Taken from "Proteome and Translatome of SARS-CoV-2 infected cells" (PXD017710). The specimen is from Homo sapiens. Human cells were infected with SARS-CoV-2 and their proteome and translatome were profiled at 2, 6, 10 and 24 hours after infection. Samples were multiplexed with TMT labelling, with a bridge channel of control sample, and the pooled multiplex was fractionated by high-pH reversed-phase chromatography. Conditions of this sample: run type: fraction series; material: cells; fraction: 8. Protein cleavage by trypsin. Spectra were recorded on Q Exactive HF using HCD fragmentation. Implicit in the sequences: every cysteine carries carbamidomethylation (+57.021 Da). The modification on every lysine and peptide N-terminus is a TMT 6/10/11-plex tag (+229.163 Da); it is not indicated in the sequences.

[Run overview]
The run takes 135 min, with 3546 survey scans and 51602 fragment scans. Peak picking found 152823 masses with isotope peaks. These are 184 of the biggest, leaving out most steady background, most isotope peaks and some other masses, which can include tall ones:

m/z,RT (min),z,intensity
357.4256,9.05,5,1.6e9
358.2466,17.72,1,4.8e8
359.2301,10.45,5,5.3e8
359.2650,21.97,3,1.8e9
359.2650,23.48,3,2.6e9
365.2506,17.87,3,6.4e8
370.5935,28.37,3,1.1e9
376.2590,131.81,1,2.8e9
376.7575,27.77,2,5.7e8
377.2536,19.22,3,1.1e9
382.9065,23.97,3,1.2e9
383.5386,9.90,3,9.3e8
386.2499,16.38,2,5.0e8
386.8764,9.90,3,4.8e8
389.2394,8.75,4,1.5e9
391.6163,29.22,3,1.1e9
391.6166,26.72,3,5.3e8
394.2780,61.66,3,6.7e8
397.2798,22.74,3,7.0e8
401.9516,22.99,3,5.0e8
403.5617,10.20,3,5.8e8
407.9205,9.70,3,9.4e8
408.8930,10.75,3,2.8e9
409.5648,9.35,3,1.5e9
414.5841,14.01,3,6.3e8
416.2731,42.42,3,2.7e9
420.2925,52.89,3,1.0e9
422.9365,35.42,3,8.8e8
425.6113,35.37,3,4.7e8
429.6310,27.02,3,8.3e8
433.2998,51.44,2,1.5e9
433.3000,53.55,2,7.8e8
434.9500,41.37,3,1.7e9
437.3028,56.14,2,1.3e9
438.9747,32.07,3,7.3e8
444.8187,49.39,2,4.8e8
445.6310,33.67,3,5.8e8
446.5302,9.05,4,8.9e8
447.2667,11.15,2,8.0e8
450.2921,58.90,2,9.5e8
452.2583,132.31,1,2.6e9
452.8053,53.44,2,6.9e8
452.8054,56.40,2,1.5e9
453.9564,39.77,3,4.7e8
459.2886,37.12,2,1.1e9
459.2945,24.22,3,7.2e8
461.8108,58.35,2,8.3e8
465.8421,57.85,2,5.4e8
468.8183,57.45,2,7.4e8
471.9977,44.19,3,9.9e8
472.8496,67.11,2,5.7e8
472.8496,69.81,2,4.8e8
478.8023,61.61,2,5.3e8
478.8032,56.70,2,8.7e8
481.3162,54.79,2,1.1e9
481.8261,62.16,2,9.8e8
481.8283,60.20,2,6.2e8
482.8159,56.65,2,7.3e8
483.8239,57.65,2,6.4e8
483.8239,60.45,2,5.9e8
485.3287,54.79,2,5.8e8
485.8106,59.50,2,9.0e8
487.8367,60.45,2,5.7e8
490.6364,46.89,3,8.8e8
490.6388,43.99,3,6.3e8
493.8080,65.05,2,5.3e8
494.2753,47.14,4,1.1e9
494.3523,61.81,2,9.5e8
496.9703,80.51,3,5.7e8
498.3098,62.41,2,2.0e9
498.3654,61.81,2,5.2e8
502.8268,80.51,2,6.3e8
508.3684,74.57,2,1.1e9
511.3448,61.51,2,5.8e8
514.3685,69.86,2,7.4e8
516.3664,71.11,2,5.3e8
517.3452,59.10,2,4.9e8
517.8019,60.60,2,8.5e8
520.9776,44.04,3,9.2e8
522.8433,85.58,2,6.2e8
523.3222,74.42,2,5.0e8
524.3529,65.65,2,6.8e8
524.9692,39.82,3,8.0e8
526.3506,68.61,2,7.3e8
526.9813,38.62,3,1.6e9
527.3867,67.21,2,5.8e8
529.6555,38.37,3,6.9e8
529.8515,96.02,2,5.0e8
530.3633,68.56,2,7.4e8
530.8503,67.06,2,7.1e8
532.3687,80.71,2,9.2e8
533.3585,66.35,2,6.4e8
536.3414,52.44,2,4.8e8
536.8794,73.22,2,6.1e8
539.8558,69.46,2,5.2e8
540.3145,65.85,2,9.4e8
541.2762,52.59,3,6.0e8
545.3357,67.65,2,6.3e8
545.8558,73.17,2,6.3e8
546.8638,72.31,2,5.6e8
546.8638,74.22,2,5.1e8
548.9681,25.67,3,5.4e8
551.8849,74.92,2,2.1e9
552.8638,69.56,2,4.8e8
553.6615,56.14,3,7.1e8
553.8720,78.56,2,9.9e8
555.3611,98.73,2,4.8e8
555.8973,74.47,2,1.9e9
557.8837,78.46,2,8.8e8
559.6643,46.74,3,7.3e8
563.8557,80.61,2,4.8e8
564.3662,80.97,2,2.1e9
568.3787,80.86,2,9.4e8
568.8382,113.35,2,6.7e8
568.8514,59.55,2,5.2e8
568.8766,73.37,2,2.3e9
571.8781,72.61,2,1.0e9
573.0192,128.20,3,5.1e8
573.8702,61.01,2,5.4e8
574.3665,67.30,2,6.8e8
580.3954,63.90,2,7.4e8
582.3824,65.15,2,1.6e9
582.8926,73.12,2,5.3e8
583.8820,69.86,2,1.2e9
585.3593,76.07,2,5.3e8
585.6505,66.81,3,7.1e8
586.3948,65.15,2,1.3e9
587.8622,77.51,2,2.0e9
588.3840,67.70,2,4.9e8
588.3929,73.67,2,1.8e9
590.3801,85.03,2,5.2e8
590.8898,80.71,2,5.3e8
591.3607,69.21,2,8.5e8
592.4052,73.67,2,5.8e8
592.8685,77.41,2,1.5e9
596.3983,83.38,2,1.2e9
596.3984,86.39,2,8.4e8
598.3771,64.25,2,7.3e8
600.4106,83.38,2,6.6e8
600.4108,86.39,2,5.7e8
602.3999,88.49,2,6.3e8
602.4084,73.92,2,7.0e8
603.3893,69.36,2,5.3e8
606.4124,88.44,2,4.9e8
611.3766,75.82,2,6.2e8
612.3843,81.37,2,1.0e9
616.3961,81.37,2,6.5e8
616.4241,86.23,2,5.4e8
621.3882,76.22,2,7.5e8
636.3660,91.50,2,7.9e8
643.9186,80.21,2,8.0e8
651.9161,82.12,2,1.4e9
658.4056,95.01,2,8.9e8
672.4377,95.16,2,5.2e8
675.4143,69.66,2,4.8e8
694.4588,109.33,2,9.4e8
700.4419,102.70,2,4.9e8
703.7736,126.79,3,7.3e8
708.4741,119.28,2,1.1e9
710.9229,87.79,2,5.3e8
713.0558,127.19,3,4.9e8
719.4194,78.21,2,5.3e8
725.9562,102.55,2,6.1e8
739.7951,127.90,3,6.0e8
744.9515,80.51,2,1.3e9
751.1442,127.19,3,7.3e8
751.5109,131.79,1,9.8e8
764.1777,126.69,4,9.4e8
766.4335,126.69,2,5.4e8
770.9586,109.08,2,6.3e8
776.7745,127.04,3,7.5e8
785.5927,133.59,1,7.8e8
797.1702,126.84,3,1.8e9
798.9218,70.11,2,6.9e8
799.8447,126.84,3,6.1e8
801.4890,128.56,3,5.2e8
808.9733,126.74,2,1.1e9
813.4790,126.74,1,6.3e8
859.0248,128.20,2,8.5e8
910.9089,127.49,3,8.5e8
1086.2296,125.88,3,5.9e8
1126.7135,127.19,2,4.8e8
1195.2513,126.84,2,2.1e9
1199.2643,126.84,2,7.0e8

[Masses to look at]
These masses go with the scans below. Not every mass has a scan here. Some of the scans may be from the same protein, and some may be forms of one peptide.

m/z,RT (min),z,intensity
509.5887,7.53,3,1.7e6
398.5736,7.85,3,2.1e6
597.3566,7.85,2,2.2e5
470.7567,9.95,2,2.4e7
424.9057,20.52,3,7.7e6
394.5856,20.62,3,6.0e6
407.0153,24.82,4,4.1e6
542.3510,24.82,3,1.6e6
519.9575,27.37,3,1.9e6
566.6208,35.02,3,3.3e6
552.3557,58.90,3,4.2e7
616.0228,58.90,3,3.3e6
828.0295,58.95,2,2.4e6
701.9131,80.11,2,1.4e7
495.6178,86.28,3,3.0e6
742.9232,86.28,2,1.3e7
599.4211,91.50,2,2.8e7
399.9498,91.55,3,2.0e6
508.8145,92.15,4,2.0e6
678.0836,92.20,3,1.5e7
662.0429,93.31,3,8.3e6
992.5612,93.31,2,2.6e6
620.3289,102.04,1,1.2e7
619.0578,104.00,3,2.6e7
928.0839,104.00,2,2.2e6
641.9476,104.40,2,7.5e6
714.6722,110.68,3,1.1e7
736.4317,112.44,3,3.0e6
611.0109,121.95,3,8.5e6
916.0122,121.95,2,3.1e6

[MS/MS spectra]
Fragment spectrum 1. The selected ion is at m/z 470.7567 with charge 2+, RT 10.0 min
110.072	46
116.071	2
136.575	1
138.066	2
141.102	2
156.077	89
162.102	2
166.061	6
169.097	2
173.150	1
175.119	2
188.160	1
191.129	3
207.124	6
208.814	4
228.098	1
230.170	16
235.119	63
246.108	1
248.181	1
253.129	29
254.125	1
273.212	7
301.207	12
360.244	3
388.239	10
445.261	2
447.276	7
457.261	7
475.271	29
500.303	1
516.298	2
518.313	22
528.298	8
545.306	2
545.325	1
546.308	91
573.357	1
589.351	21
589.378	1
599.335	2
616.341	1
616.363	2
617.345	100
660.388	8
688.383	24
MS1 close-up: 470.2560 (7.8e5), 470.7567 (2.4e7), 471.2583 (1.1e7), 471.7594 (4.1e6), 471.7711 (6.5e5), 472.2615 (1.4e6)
Annotation:
110.072 Imm-H
138.066 y1-H2O
141.102 internal-AP-CO
156.077 y1
169.097 internal-AP
228.098 internal-SSA-H2O
230.170 cleaved tag
235.119 y2-H2O
246.108 internal-SSA
253.129 y2
273.212 a1
301.207 b1
360.244 a2
388.239 b2
447.276 a3
457.261 b3-H2O
475.271 b3
518.313 a4
528.298 b4-H2O
546.308 b4
589.351 a5
599.335 b5-H2O
617.345 b5
660.388 a6
688.383 b6
Shortlist:
* ASSAAAPH (high)
From: Diacylglycerol O-acyltransferase 1 (DGAT1, O75907)

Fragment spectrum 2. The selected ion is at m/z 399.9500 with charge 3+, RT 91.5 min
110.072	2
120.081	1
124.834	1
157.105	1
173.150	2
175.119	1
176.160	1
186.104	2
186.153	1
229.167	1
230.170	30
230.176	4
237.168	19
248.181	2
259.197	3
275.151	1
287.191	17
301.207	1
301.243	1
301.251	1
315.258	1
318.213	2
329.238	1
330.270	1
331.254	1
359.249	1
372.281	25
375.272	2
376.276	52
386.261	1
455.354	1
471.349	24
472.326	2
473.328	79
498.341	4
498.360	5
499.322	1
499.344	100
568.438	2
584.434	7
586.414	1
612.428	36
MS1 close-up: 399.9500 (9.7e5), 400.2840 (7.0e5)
Annotation:
230.170 cleaved tag
237.168 y2++
259.197 a1
287.191 b1
359.249 y1-NH3
372.281 a2
376.276 y1
471.349 a3
473.328 y2
499.344 b3
584.434 a4
586.414 y3
612.428 b4
Shortlist:
* GLVLLPK (fairly high)
From: Coronin-7 (CORO7, P57737)

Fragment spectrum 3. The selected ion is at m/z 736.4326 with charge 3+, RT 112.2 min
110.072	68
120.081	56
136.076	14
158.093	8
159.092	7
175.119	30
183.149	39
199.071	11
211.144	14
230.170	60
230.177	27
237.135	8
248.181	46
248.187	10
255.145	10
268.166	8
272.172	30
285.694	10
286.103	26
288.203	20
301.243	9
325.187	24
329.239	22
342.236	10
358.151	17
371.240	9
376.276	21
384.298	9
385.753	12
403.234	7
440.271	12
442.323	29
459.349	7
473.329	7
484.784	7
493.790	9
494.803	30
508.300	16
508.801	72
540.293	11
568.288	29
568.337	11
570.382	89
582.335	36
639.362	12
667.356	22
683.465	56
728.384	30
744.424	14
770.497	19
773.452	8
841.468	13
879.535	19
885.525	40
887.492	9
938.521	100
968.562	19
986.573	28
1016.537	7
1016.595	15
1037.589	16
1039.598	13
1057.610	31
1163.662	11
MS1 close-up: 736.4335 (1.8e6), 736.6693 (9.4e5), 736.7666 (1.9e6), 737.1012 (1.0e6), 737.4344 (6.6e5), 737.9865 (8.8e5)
Annotation:
110.072 Imm-H
136.076 Imm-Y
158.093 y1-NH3
175.119 y1
183.149 internal-PI-CO
211.144 internal-PI
230.170 cleaved tag
237.135 internal-HV
255.145 y2-NH3
268.166 internal-PIG
272.172 y2
301.243 a1
329.239 b1
358.151 internal-GYH
371.240 y3
442.323 b2
508.300 y4
568.288 internal-PIGYH
570.382 b3
667.356 internal-PIGYHV
683.465 b4
728.384 y6
770.497 b5
841.468 y7
885.525 b6
938.521 y8
968.562 b16++
986.573 b7
1037.589 y9
1039.598 b8-H2O
1057.610 b8
Shortlist:
* VLQLSDTAIVPIGYHVPR (high)
From: Coronin-7 (CORO7, P57737)

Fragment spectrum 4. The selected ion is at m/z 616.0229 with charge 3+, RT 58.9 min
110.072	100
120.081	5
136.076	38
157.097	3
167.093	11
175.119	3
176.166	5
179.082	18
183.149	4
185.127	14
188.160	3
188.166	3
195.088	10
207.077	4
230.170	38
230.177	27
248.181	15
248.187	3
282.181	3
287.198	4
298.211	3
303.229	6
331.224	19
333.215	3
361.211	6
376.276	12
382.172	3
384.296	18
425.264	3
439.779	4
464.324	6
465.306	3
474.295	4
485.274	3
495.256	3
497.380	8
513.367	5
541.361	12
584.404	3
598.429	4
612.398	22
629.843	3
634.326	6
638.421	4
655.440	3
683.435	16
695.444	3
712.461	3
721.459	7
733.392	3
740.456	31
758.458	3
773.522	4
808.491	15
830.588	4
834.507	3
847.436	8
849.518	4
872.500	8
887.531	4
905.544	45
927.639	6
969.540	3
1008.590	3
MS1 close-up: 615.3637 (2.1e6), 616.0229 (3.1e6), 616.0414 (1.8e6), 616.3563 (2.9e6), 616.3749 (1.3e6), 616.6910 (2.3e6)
Annotation: no ion series assigned
Shortlist: no confident match

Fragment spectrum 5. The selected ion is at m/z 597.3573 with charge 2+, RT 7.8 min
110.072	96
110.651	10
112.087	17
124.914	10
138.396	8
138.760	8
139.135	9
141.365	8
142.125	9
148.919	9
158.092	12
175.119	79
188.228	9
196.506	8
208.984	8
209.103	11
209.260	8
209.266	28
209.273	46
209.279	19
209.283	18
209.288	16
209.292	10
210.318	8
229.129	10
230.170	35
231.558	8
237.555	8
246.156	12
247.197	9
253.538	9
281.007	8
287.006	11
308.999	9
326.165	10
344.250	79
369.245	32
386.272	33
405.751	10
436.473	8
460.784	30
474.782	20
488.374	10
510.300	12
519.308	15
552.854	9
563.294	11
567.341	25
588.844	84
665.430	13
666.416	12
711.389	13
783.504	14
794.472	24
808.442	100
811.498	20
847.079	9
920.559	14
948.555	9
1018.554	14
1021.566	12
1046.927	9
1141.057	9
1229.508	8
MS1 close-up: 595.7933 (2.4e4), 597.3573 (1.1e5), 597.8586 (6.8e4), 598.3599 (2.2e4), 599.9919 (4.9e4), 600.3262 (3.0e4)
Annotation:
110.072 Imm-H
112.087 Imm-R-NH3
158.092 y1-NH3
175.119 y1
209.103 internal-HA
229.129 y2-NH3
230.170 cleaved tag
246.156 y2
386.272 b1
474.782 b6++
510.300 b7++
563.294 internal-PLSQH
588.844 precursor-NH3++
665.430 b4-H2O
666.416 b4-NH3
711.389 y6
783.504 a5
794.472 b5-NH3
808.442 y7
811.498 b5
920.559 a6
948.555 b6
Shortlist:
* RPLSQHAR (fairly high)
From: Kinesin-like protein KIF3B (KIF3B, O15066)

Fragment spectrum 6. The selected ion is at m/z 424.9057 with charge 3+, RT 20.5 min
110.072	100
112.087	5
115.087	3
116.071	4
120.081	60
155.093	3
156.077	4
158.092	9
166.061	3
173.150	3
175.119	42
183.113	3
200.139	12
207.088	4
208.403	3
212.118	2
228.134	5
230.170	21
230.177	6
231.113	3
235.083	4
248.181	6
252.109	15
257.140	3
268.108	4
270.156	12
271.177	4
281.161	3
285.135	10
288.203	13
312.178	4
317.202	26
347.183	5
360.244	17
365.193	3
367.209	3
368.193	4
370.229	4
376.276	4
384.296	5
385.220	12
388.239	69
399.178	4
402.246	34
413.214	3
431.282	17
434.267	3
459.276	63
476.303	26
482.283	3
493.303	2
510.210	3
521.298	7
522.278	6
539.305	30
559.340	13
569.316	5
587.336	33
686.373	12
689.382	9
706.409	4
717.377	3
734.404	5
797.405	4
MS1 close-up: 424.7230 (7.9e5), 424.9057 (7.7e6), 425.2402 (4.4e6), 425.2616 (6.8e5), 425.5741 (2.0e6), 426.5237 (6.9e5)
Annotation:
110.072 Imm-H
112.087 Imm-R-NH3
120.081 Imm-F
158.092 y1-NH3
175.119 y1
200.139 internal-NL-CO
228.134 internal-NL
230.170 cleaved tag
252.109 internal-HN
257.140 internal-FH-CO
270.156 y4++
271.177 y2-NH3
285.135 internal-FH
288.203 y2
317.202 b1
360.244 a2
365.193 internal-HNL
370.229 b2-H2O
385.220 y3-NH3
388.239 b2
399.178 internal-FHN
402.246 y3
431.282 a3
459.276 b3
521.298 y4-H2O
522.278 y4-NH3
539.305 y4
559.340 a4
587.336 b4
686.373 y5
706.409 a5
717.377 b5-NH3
734.404 b5
797.405 y6-NH3
Shortlist:
* SAAQFHNLR (high)
From: Pentatricopeptide repeat-containing protein 1, mitochondrial (PTCD1, O75127)

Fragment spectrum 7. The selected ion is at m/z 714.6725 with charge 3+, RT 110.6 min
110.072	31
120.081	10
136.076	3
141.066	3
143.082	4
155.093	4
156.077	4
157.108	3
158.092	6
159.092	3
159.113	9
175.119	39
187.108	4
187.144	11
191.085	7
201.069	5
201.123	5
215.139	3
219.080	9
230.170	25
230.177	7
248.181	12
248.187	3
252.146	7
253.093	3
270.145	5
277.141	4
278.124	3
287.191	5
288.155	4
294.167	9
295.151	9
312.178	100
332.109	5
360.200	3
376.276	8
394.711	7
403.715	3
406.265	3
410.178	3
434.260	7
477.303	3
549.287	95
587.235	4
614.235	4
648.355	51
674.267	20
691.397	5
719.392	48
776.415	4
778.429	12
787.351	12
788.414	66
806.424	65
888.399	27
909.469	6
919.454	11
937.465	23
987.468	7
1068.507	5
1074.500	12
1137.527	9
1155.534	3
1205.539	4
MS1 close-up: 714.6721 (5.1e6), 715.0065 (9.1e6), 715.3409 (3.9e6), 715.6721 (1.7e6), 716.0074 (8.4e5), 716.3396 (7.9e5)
Annotation:
110.072 Imm-H
120.081 Imm-F
157.108 y1-H2O
158.092 y1-NH3
159.113 internal-SV-CO
175.119 y1
187.108 internal-SV
187.144 internal-TL-CO
191.085 internal-SM-CO
201.069 internal-SM-H2O
201.123 internal-VT
215.139 internal-TL
219.080 internal-SM
230.170 cleaved tag
253.093 internal-DH
270.145 internal-SVT-H2O
287.191 b1
288.155 internal-SVT
294.167 y2-H2O
295.151 y2-NH3
312.178 y2
406.265 a2
410.178 y3-NH3
434.260 b2
549.287 b3
587.235 y4
648.355 b4
674.267 y5
691.397 a5
719.392 b5
778.429 a6
787.351 y6
788.414 b6-H2O
806.424 b6
888.399 y7
909.469 a7
919.454 b7-H2O
937.465 b7
987.468 y8
1068.507 b8
1074.500 y9
1137.527 b9-H2O
1155.534 b9
1205.539 y10
Shortlist:
* GFDVASMMSVTLSCDHR (high)
From: Dihydrolipoyllysine-residue acetyltransferase component of pyruvate dehydrogenase complex, mitochondrial (DLAT, P10515)

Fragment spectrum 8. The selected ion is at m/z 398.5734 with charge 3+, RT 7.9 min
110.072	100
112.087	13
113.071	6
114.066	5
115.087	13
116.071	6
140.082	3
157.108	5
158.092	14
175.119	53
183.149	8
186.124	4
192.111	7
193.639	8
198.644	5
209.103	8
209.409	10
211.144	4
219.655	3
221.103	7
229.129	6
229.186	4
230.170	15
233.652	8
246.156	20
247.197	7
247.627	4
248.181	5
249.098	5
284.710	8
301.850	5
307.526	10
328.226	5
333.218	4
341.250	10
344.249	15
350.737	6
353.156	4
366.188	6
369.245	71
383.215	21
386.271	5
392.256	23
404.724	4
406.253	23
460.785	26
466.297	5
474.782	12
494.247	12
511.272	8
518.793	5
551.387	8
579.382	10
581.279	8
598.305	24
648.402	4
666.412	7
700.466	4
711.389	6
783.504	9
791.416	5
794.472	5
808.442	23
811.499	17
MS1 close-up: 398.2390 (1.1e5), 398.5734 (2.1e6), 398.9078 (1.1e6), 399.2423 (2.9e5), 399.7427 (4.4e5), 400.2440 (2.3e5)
The same neutral mass as scan 5, in a different charge state and at about the same time. Shared peaks include that scan's b1, b5, b6++, y1, y2, y6 and y7.
Annotation:
110.072 Imm-H
112.087 Imm-R-NH3
157.108 y1-H2O
158.092 y1-NH3
175.119 y1
183.149 internal-PL-CO
192.111 y3++
193.639 b1++
209.103 internal-HA
211.144 internal-PL
229.129 y2-NH3
230.170 cleaved tag
233.652 b2-NH3++
246.156 y2
247.627 y4-NH3++
333.218 b4-H2O++
353.156 internal-SQH
366.188 y3-NH3
383.215 y3
386.271 b1
404.724 y7++
406.253 b5++
466.297 b2-NH3
474.782 b6++
494.247 y4-NH3
511.272 y4
579.382 b3-NH3
581.279 y5-NH3
598.305 y5
666.412 b4-NH3
711.389 y6
783.504 a5
791.416 y7-NH3
794.472 b5-NH3
808.442 y7
811.499 b5
Shortlist:
* RPLSQHAR (high)
From: Kinesin-like protein KIF3B (KIF3B, O15066)

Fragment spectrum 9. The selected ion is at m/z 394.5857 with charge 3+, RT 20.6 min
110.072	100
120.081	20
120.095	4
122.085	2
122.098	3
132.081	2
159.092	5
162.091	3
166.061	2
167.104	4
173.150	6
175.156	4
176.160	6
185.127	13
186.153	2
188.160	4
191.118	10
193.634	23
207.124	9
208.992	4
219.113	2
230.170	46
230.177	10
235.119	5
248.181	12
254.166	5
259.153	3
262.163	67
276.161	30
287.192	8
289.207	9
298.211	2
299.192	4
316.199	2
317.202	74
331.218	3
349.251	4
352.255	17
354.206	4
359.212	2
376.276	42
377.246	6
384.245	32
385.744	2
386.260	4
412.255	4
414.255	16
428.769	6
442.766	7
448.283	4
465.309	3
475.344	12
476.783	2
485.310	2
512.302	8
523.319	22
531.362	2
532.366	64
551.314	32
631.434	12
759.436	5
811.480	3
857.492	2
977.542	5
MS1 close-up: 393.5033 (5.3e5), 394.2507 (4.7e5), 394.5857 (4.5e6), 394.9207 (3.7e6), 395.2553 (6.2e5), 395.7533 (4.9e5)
Annotation:
110.072 Imm-H
207.124 internal-PH-CO
230.170 cleaved tag
235.119 internal-PH
276.161 b3++
289.207 a1
317.202 b1
354.206 b5++
376.276 y1
386.260 a2
414.255 b2
475.344 y2
523.319 a3
532.366 y3
551.314 b3
631.434 y4
Shortlist:
* SPHVGVK (high)
From: Progranulin (GRN, P28799)

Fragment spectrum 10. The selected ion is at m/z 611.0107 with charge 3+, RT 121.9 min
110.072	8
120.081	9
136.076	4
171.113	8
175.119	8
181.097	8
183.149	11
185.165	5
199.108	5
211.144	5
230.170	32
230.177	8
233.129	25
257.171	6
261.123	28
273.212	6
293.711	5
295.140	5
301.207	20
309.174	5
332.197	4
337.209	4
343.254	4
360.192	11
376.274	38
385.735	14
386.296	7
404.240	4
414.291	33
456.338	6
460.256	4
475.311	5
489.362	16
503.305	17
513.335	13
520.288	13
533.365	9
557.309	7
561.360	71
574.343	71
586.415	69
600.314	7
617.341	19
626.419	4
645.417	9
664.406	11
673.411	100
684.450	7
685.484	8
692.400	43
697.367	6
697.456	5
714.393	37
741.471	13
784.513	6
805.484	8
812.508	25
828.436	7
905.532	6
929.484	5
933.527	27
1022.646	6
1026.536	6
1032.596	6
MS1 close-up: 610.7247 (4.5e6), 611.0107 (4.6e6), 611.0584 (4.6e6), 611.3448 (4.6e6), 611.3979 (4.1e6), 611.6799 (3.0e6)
Annotation:
120.081 Imm-F
175.119 y1
230.170 cleaved tag
273.212 a1
301.207 b1
309.174 y5++
386.296 a2
414.291 b2
520.288 y4
533.365 a3
561.360 b3
600.314 y5-NH3
617.341 y5
664.406 a4
692.400 b4
697.367 y6-NH3
714.393 y6
805.484 b5
828.436 y7
929.484 y8
1026.536 y9
Shortlist:
* AIFMIPTNPPPTFR (high)
From: Serine/threonine-protein kinase 3 (STK3, Q13188) (or a close relative)
Probably mixed in: SSVAVPYVIVPLK/3 at m/z 610.72, with y1 376.274, y2 489.362, b3 503.305, b4 574.343, y3 586.415, b5 673.411, y4 685.484, b7 933.527, b8 1032.596

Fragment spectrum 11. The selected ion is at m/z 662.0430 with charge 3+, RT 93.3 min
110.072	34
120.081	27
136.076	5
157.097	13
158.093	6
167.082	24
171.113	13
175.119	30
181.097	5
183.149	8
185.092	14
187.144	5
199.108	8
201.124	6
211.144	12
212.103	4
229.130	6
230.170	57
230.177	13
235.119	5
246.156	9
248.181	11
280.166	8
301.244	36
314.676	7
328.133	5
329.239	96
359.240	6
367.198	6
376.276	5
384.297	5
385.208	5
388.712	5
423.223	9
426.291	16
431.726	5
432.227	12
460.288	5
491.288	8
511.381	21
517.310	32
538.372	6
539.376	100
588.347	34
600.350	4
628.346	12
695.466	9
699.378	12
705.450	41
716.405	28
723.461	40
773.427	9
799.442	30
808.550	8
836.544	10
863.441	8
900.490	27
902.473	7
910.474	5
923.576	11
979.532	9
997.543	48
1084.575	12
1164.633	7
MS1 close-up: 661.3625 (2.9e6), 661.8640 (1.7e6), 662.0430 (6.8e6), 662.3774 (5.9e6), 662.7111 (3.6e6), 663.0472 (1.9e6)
Annotation:
157.097 internal-PS-CO
158.093 y1-NH3
167.082 internal-PS-H2O
171.113 internal-PT-CO
175.119 y1
181.097 internal-PT-H2O
183.149 internal-PL-CO
185.092 internal-PS
199.108 internal-PT
201.124 internal-SL
211.144 internal-PL
229.130 y2-NH3
230.170 cleaved tag
246.156 y2
301.244 a1
329.239 b1
359.240 y3
385.208 internal-PSLS
423.223 y8-H2O++
426.291 b2
432.227 y8++
460.288 y4
511.381 a3
517.310 y5
539.376 b3
588.347 y6
695.466 a5
699.378 y7-NH3
705.450 b5-H2O
716.405 y7
723.461 b5
799.442 y8-CH4SO
808.550 a6
836.544 b6
863.441 y8
900.490 y9-CH4SO
923.576 b7
997.543 y10-CH4SO
1084.575 y11-CH4SO
Shortlist:
* VPLPSLSPTM[+15.9949]QAGTIAR (high)
From: Dihydrolipoyllysine-residue acetyltransferase component of pyruvate dehydrogenase complex, mitochondrial (DLAT, P10515)

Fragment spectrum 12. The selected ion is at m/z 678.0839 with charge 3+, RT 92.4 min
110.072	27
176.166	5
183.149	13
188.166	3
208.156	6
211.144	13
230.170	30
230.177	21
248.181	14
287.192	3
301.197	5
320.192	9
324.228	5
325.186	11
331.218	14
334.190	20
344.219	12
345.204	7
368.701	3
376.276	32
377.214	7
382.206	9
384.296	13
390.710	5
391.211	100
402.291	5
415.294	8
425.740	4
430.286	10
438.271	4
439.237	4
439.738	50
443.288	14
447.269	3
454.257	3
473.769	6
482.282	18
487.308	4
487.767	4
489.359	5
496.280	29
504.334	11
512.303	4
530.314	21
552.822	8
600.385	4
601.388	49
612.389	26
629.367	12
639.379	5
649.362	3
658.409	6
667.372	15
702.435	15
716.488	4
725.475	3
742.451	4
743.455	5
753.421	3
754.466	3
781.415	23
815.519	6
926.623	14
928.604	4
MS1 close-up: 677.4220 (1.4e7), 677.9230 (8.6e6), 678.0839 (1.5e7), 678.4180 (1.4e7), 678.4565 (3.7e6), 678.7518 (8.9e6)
Annotation:
110.072 Imm-H
183.149 internal-PL-CO
211.144 internal-PL
230.170 cleaved tag
301.197 y3++
324.228 internal-PLL
325.186 b4-H2O++
334.190 b4++
376.276 y1
382.206 b5-H2O++
391.211 b5++
438.271 internal-NPLL
439.738 b6++
487.308 y2-NH3
487.767 b7-NH3++
496.280 b7++
504.334 y2
512.303 b3-H2O
530.314 b3
552.822 b8++
601.388 y3
639.379 a4
649.362 b4-H2O
667.372 b4
702.435 y4
743.455 y11-NH3++
753.421 a5
781.415 b5
815.519 y5
928.604 y6
Shortlist:
* NVSHNPLLLLTPQK (high)
From: Cytosolic phospholipase A2 (PLA2G4A, P47712)

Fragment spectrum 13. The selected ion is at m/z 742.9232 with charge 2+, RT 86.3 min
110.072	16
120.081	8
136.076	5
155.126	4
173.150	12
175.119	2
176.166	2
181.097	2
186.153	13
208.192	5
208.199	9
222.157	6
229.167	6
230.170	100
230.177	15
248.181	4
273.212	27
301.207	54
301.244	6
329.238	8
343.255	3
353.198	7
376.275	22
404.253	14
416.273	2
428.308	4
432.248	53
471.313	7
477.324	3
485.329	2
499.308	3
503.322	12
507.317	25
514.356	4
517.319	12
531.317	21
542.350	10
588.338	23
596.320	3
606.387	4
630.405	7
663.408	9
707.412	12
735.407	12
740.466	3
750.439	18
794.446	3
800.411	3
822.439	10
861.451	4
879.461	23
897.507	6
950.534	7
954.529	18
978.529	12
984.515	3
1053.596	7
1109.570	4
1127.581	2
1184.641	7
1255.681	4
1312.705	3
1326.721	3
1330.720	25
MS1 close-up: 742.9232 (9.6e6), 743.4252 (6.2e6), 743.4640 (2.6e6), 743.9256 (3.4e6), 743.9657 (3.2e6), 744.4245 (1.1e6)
Annotation:
120.081 Imm-F
230.170 cleaved tag
273.212 a1
301.207 b1
376.275 y1
404.253 a2
432.248 b2
503.322 a3
507.317 y2
531.317 b3
588.338 b4
606.387 y3
663.408 y4
707.412 a5
735.407 b5
750.439 y5
794.446 a6
822.439 b6
861.451 b7-H2O
879.461 b7
897.507 y6
950.534 a8
954.529 y7
978.529 b8
1053.596 y8
1109.570 b9
1184.641 y9
Shortlist:
* AMVGFSGVMK (high)
From: Cytosolic phospholipase A2 (PLA2G4A, P47712)

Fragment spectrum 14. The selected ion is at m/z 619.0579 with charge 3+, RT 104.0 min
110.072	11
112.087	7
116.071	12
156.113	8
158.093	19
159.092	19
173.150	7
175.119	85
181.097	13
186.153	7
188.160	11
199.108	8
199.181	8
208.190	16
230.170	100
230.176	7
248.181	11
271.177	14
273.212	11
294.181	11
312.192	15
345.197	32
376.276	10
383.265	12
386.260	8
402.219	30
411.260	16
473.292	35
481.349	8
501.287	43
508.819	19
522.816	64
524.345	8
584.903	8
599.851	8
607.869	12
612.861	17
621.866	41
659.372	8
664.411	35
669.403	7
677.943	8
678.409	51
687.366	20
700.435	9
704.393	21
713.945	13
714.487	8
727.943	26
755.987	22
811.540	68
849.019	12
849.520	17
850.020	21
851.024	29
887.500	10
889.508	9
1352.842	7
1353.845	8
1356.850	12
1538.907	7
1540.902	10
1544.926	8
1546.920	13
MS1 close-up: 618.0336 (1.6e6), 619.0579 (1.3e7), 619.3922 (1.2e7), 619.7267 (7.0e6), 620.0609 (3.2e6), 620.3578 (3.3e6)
Annotation:
112.087 Imm-R-NH3
158.093 y1-NH3
159.092 Imm-W
175.119 y1
181.097 internal-PT-H2O
199.108 internal-PT
230.170 cleaved tag
271.177 y2-NH3
294.181 internal-PTL-H2O
312.192 internal-PTL
345.197 b1
402.219 b2
411.260 internal-PTLV
473.292 a3
501.287 b3
522.816 b5++
524.345 internal-PTLVI
584.903 y8++
612.861 b7-H2O++
621.866 b7++
659.372 a4
669.403 b8-H2O++
677.943 y9++
678.409 b8++
687.366 b4
700.435 internal-GVWK
714.487 y6
727.943 b9++
755.987 y11++
811.540 y7
Shortlist:
* DGVWKPTLVILR (high)
From: Actin-related protein 2/3 complex subunit 1A (ARPC1A, Q92747)

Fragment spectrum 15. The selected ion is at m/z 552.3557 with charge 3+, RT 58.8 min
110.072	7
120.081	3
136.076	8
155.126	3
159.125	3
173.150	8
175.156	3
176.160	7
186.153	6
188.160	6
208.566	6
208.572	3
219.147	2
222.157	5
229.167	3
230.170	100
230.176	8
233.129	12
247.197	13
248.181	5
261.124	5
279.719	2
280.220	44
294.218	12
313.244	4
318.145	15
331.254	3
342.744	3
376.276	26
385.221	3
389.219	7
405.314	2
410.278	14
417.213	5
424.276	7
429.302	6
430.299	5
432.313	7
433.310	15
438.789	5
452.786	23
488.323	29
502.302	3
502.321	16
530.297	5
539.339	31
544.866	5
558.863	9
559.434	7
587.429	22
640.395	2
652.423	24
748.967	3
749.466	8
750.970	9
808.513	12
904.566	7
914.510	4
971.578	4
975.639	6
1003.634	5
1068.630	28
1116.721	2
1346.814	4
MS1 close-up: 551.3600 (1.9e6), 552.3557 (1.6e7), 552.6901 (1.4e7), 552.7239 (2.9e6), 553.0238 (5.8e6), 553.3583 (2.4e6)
Annotation:
136.076 Imm-Y
230.170 cleaved tag
294.218 b1++
318.145 internal-PYG
342.744 b2++
376.276 y1
417.213 internal-PYGV
424.276 b3++
452.786 b4++
502.321 b5++
530.297 internal-PYGVL
539.339 y2
558.863 b6++
559.434 a1
587.429 b1
640.395 b7++
652.423 y3
808.513 y5
904.566 b4
971.578 y6
975.639 a5
1003.634 b5
1068.630 y7
1116.721 b6
Shortlist:
* KPYGVLYK (high)
From: Ribosome production factor 2 homolog (RPF2, Q9H7B2)

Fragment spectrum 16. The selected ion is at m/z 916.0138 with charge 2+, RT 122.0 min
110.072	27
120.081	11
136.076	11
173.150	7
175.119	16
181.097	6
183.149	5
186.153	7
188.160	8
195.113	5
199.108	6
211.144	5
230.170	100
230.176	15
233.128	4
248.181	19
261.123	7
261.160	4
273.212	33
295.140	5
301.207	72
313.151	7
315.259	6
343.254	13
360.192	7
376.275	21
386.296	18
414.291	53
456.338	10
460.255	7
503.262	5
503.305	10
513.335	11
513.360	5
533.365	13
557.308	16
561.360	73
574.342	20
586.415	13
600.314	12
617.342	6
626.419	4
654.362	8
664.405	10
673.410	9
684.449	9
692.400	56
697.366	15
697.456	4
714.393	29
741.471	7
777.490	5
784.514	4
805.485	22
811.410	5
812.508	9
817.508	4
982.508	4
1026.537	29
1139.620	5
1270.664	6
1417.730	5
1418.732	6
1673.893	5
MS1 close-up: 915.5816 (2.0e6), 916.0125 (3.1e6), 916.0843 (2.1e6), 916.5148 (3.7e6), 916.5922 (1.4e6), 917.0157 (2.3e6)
The same neutral mass as scan 10, at another charge and at about the same time. The peaks in common include that scan's b2, b3, b4, b5, y1, y5, y6 and y9.
Annotation:
120.081 Imm-F
175.119 y1
181.097 internal-PT-H2O
183.149 internal-IP-CO
195.113 internal-PP
199.108 internal-PT
211.144 internal-IP
230.170 cleaved tag
261.160 internal-IF
273.212 a1
295.140 internal-PTN-H2O
301.207 b1
313.151 internal-PTN
386.296 a2
414.291 b2
503.262 y4-NH3
533.365 a3
561.360 b3
600.314 y5-NH3
617.342 y5
664.405 a4
692.400 b4
697.366 y6-NH3
714.393 y6
777.490 a5
805.485 b5
811.410 y7-NH3
1026.537 y9
1139.620 y10
1270.664 y11
1417.730 y12
1418.732 y12 13C
Shortlist:
* AIFMIPTNPPPTFR (high)
From: Serine/threonine-protein kinase 3 (STK3, Q13188) (or a close relative)

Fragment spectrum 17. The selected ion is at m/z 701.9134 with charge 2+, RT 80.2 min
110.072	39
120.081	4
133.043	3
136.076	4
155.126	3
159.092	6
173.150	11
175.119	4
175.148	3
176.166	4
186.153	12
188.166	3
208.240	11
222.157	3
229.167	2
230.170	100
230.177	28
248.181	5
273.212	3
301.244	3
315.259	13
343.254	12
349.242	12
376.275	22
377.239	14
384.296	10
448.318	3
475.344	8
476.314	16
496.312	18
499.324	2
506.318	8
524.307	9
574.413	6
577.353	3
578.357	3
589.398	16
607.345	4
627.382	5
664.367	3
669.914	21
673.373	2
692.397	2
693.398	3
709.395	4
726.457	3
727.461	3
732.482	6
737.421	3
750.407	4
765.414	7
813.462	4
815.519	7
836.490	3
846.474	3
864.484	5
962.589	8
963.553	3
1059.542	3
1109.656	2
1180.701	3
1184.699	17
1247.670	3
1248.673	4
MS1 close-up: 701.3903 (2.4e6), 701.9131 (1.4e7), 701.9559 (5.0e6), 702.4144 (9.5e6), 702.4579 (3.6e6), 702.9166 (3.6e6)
Annotation:
120.081 Imm-F
230.170 cleaved tag
349.242 a1
376.275 y1
377.239 b1
475.344 y2
496.312 a2
524.307 b2
574.413 y3
607.345 b3-CH4SO
664.367 b4-CH4SO
669.914 precursor-CH4SO++
693.398 precursor-NH3++
732.482 y5
765.414 b5-CH4SO
815.519 y6-CH4SO
864.484 b6-CH4SO
962.589 y7-CH4SO
963.553 b7-CH4SO
Shortlist:
* FFM[+15.9949]GTVVK (high)
From: Cytosolic phospholipase A2 (PLA2G4A, P47712)

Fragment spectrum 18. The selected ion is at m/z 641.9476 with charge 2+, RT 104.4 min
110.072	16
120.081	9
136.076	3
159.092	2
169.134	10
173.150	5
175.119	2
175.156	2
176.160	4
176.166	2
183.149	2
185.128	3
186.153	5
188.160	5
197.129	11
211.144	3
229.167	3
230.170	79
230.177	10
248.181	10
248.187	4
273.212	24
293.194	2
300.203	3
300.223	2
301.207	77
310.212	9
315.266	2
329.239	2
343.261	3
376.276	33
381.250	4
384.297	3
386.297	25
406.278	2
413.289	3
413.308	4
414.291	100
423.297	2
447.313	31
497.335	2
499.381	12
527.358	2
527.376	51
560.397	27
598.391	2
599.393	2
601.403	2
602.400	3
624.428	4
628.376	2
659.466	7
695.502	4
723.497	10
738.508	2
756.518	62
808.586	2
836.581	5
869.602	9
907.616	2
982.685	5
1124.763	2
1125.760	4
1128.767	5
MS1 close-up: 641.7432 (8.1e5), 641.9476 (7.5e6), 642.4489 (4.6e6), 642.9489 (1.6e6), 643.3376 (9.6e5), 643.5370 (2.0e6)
Annotation:
169.134 internal-PV-CO
183.149 internal-LP-CO
185.128 internal-LA
197.129 internal-PV
211.144 internal-LP
230.170 cleaved tag
273.212 a1
301.207 b1
310.212 internal-LPV
376.276 y1
381.250 internal-PVLA
386.297 a2
414.291 b2
423.297 internal-LLPV
447.313 y2
499.381 a3
527.376 b3
560.397 y3
624.428 b4
659.466 y4
695.502 a5
723.497 b5
756.518 y5
808.586 a6
836.581 b6
869.602 y6
907.616 b7
982.685 y7
Shortlist:
* ALLPVLAK (high)
From: Pentatricopeptide repeat-containing protein 1, mitochondrial (PTCD1, O75127)

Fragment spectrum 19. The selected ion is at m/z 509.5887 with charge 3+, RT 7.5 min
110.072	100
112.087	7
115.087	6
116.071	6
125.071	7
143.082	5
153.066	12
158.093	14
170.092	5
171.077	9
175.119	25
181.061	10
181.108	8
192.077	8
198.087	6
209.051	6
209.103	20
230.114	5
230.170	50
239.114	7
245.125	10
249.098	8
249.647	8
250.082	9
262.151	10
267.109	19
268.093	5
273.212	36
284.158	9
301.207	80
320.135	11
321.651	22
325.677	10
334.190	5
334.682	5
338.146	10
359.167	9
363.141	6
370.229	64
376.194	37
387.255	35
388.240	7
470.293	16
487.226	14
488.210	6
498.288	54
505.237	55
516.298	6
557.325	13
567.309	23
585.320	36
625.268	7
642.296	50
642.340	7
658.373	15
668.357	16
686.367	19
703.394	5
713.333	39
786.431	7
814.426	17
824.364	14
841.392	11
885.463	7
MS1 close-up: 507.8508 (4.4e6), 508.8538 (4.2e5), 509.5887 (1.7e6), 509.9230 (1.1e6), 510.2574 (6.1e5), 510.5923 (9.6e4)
Annotation: no ion series assigned
Shortlist: no reliable match

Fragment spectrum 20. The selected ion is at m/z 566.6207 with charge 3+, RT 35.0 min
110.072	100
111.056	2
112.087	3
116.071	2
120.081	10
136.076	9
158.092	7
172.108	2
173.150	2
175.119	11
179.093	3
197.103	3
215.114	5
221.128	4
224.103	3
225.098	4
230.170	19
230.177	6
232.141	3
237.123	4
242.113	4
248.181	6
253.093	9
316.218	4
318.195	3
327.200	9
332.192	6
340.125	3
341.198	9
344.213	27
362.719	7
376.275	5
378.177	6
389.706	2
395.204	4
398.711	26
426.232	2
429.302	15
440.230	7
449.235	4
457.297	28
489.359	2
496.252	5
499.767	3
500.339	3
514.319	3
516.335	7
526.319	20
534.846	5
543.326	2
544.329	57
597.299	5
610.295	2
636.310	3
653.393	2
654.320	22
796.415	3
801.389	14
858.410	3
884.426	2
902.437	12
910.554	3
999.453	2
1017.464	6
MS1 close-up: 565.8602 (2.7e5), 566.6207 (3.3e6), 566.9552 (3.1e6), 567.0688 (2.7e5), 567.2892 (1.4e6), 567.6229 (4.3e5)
Annotation:
110.072 Imm-H
112.087 Imm-R-NH3
120.081 Imm-F
136.076 Imm-Y
158.092 y1-NH3
175.119 y1
197.103 internal-SH-CO
215.114 y2-NH3
225.098 internal-SH
230.170 cleaved tag
232.141 y2
253.093 internal-HD
316.218 a1
332.192 b4-H2O++
340.125 internal-SHD
341.198 b4++
344.213 b1
378.177 y3-NH3
389.706 b5-H2O++
395.204 y3
398.711 b5++
429.302 a2
440.230 b6-H2O++
449.235 b6++
457.297 b2
496.252 y4
516.335 a3
526.319 b3-H2O
544.329 b3
597.299 y5
636.310 y6-H2O
654.320 y6
796.415 b5
801.389 y7
884.426 y8-H2O
902.437 y8
999.453 y9-H2O
1017.464 y9
Shortlist:
* NISHDTFGTTYGR (high)
From: Ribosome production factor 2 homolog (RPF2, Q9H7B2)

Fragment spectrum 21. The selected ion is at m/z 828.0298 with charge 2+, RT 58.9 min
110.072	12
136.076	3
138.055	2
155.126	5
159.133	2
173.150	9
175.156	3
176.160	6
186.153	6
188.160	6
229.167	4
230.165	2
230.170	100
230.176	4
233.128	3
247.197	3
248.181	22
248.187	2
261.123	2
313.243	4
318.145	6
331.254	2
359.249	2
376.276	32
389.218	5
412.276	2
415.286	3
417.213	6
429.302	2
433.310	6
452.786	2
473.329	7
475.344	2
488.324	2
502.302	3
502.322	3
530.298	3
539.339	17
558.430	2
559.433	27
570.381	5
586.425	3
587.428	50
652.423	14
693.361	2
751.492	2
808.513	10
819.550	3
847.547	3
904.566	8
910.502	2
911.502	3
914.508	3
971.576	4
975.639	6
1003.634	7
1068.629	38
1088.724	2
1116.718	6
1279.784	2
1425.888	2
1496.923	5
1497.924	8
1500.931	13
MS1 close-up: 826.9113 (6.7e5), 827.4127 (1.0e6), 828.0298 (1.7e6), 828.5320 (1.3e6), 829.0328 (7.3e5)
Same neutral mass as scan 15, in a different charge state and at about the same time. The peaks in common include scan 15's b5++, b6, y1, y2, y3, y5, y6 and y7.
Annotation:
136.076 Imm-Y
230.170 cleaved tag
233.128 internal-PY-CO
261.123 internal-PY
318.145 internal-PYG
359.249 y1-NH3
376.276 y1
417.213 internal-PYGV
452.786 b4++
502.322 b5++
530.298 internal-PYGVL
539.339 y2
559.433 a1
587.428 b1
652.423 y3
693.361 internal-PYGVLY
751.492 y4
808.513 y5
819.550 a3
847.547 b3
904.566 b4
971.576 y6
975.639 a5
1003.634 b5
1068.629 y7
1088.724 a6
1116.718 b6
1279.784 b7
Shortlist:
* KPYGVLYK (high)
From: Ribosome production factor 2 homolog (RPF2, Q9H7B2)

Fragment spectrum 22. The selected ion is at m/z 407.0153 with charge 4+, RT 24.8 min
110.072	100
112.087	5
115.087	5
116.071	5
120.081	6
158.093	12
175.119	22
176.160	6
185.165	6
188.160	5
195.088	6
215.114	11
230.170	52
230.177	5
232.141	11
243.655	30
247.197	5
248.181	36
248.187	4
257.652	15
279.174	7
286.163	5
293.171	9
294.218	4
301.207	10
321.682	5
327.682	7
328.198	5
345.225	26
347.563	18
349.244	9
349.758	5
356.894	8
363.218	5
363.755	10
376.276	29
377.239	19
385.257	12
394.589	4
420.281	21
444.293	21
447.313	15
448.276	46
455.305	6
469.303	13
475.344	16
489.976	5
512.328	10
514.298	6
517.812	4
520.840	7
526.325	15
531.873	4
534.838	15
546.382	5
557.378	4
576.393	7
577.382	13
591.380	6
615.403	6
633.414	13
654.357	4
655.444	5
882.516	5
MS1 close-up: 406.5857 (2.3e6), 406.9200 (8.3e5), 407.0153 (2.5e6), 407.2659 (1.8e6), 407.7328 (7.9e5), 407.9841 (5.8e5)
Annotation:
112.087 Imm-R-NH3
158.093 y1-NH3
175.119 y1
215.114 y2-NH3
230.170 cleaved tag
232.141 y2
294.218 b1++
328.198 y3-NH3
345.225 y3
356.894 b5+++
363.755 b2-NH3++
394.589 b6+++
444.293 y4
469.303 b4-NH3++
526.325 b5-NH3++
534.838 b5++
557.378 y5
591.380 b6++
882.516 y8
Shortlist:
* KRPNNLVIGR (high)
From: Ribosome production factor 2 homolog (RPF2, Q9H7B2)

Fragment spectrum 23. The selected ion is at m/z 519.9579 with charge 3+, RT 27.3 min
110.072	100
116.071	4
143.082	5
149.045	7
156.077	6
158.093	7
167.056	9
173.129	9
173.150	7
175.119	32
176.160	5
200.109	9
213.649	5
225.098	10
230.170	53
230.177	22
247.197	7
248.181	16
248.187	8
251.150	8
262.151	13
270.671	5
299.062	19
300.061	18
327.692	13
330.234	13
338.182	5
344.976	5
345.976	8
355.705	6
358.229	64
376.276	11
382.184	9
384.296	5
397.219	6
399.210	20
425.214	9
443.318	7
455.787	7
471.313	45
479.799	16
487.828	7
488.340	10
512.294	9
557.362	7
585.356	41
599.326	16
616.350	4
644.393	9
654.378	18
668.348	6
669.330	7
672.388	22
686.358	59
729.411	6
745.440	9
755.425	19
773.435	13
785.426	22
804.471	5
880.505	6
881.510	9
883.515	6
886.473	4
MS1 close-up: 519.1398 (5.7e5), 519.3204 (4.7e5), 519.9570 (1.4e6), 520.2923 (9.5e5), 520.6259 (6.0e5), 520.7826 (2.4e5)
Annotation:
110.072 Imm-H
158.093 y1-NH3
175.119 y1
200.109 y3++
225.098 internal-HS
230.170 cleaved tag
251.150 internal-LH
262.151 y2
330.234 a1
338.182 internal-SLH
358.229 b1
382.184 y3-NH3
399.210 y3
425.214 internal-SSLH
443.318 a2
471.313 b2
512.294 y4
557.362 a3
585.356 b3
599.326 y5
644.393 a4
654.378 b4-H2O
668.348 y6-H2O
669.330 y6-NH3
672.388 b4
686.358 y6
745.440 a5
755.425 b5-H2O
773.435 b5
785.426 y7
886.473 y8
Shortlist:
* QLNSTVSSLHSR (high)
From: RUN and FYVE domain-containing protein 2 (RUFY2, Q8WXA3)

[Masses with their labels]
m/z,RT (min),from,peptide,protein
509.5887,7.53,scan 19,unlabelled,-
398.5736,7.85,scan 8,RPLSQHAR,KIF3B
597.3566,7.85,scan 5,RPLSQHAR,KIF3B
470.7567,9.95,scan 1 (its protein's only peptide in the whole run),ASSAAAPH,DGAT1 (rests on one peptide)
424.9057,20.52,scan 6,SAAQFHNLR,PTCD1
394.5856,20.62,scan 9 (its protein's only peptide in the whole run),SPHVGVK,GRN (rests on one peptide)
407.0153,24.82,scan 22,KRPNNLVIGR,RPF2
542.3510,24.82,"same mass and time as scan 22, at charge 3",KRPNNLVIGR,RPF2
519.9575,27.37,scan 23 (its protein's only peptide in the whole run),QLNSTVSSLHSR,RUFY2 (rests on one peptide)
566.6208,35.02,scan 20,NISHDTFGTTYGR,RPF2
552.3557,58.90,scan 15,KPYGVLYK,RPF2
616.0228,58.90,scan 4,unlabelled,-
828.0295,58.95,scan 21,KPYGVLYK,RPF2
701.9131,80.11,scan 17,FFM[+15.9949]GTVVK,PLA2G4A
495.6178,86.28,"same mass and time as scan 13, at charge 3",AMVGFSGVMK,PLA2G4A
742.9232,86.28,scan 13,AMVGFSGVMK,PLA2G4A
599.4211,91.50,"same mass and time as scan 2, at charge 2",GLVLLPK,CORO7
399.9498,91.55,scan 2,GLVLLPK,CORO7
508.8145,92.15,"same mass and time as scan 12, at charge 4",NVSHNPLLLLTPQK,PLA2G4A
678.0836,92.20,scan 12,NVSHNPLLLLTPQK,PLA2G4A
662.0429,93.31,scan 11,VPLPSLSPTM[+15.9949]QAGTIAR,DLAT
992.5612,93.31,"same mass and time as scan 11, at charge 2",VPLPSLSPTM[+15.9949]QAGTIAR,DLAT
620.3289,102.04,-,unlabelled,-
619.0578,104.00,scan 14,DGVWKPTLVILR,ARPC1A
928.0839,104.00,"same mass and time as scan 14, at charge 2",DGVWKPTLVILR,ARPC1A
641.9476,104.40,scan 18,ALLPVLAK,PTCD1
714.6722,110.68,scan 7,GFDVASMMSVTLSCDHR,DLAT
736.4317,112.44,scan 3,VLQLSDTAIVPIGYHVPR,CORO7
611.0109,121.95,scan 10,AIFMIPTNPPPTFR,STK3 (or a close relative)
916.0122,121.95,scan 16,AIFMIPTNPPPTFR,STK3 (or a close relative)

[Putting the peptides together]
- Scans 2 and 3: 2 peptides of Coronin-7 (CORO7, P57737). These scans cover residues 330-347 and 781-787 of its 925 residues.
- Scans 6 and 18: 2 peptides of Pentatricopeptide repeat-containing protein 1, mitochondrial (PTCD1, O75127). These scans cover residues 105-113 and 541-548 of its 700 residues.
- Scans 7 and 11: 2 peptides of Dihydrolipoyllysine-residue acetyltransferase component of pyruvate dehydrogenase complex, mitochondrial (DLAT, P10515). These scans cover residues 94-110 and 605-621 of its 647 residues.
- Scans 12, 13 and 17: 3 peptides of Cytosolic phospholipase A2 (PLA2G4A, P47712). These scans cover residues 201-210, 258-271 and 372-379 of its 749 residues.
- Scans 15, 20, 21 and 22: 3 peptides of Ribosome production factor 2 homolog (RPF2, Q9H7B2). These scans cover residues 57-64, 98-107 and 253-265 of its 306 residues.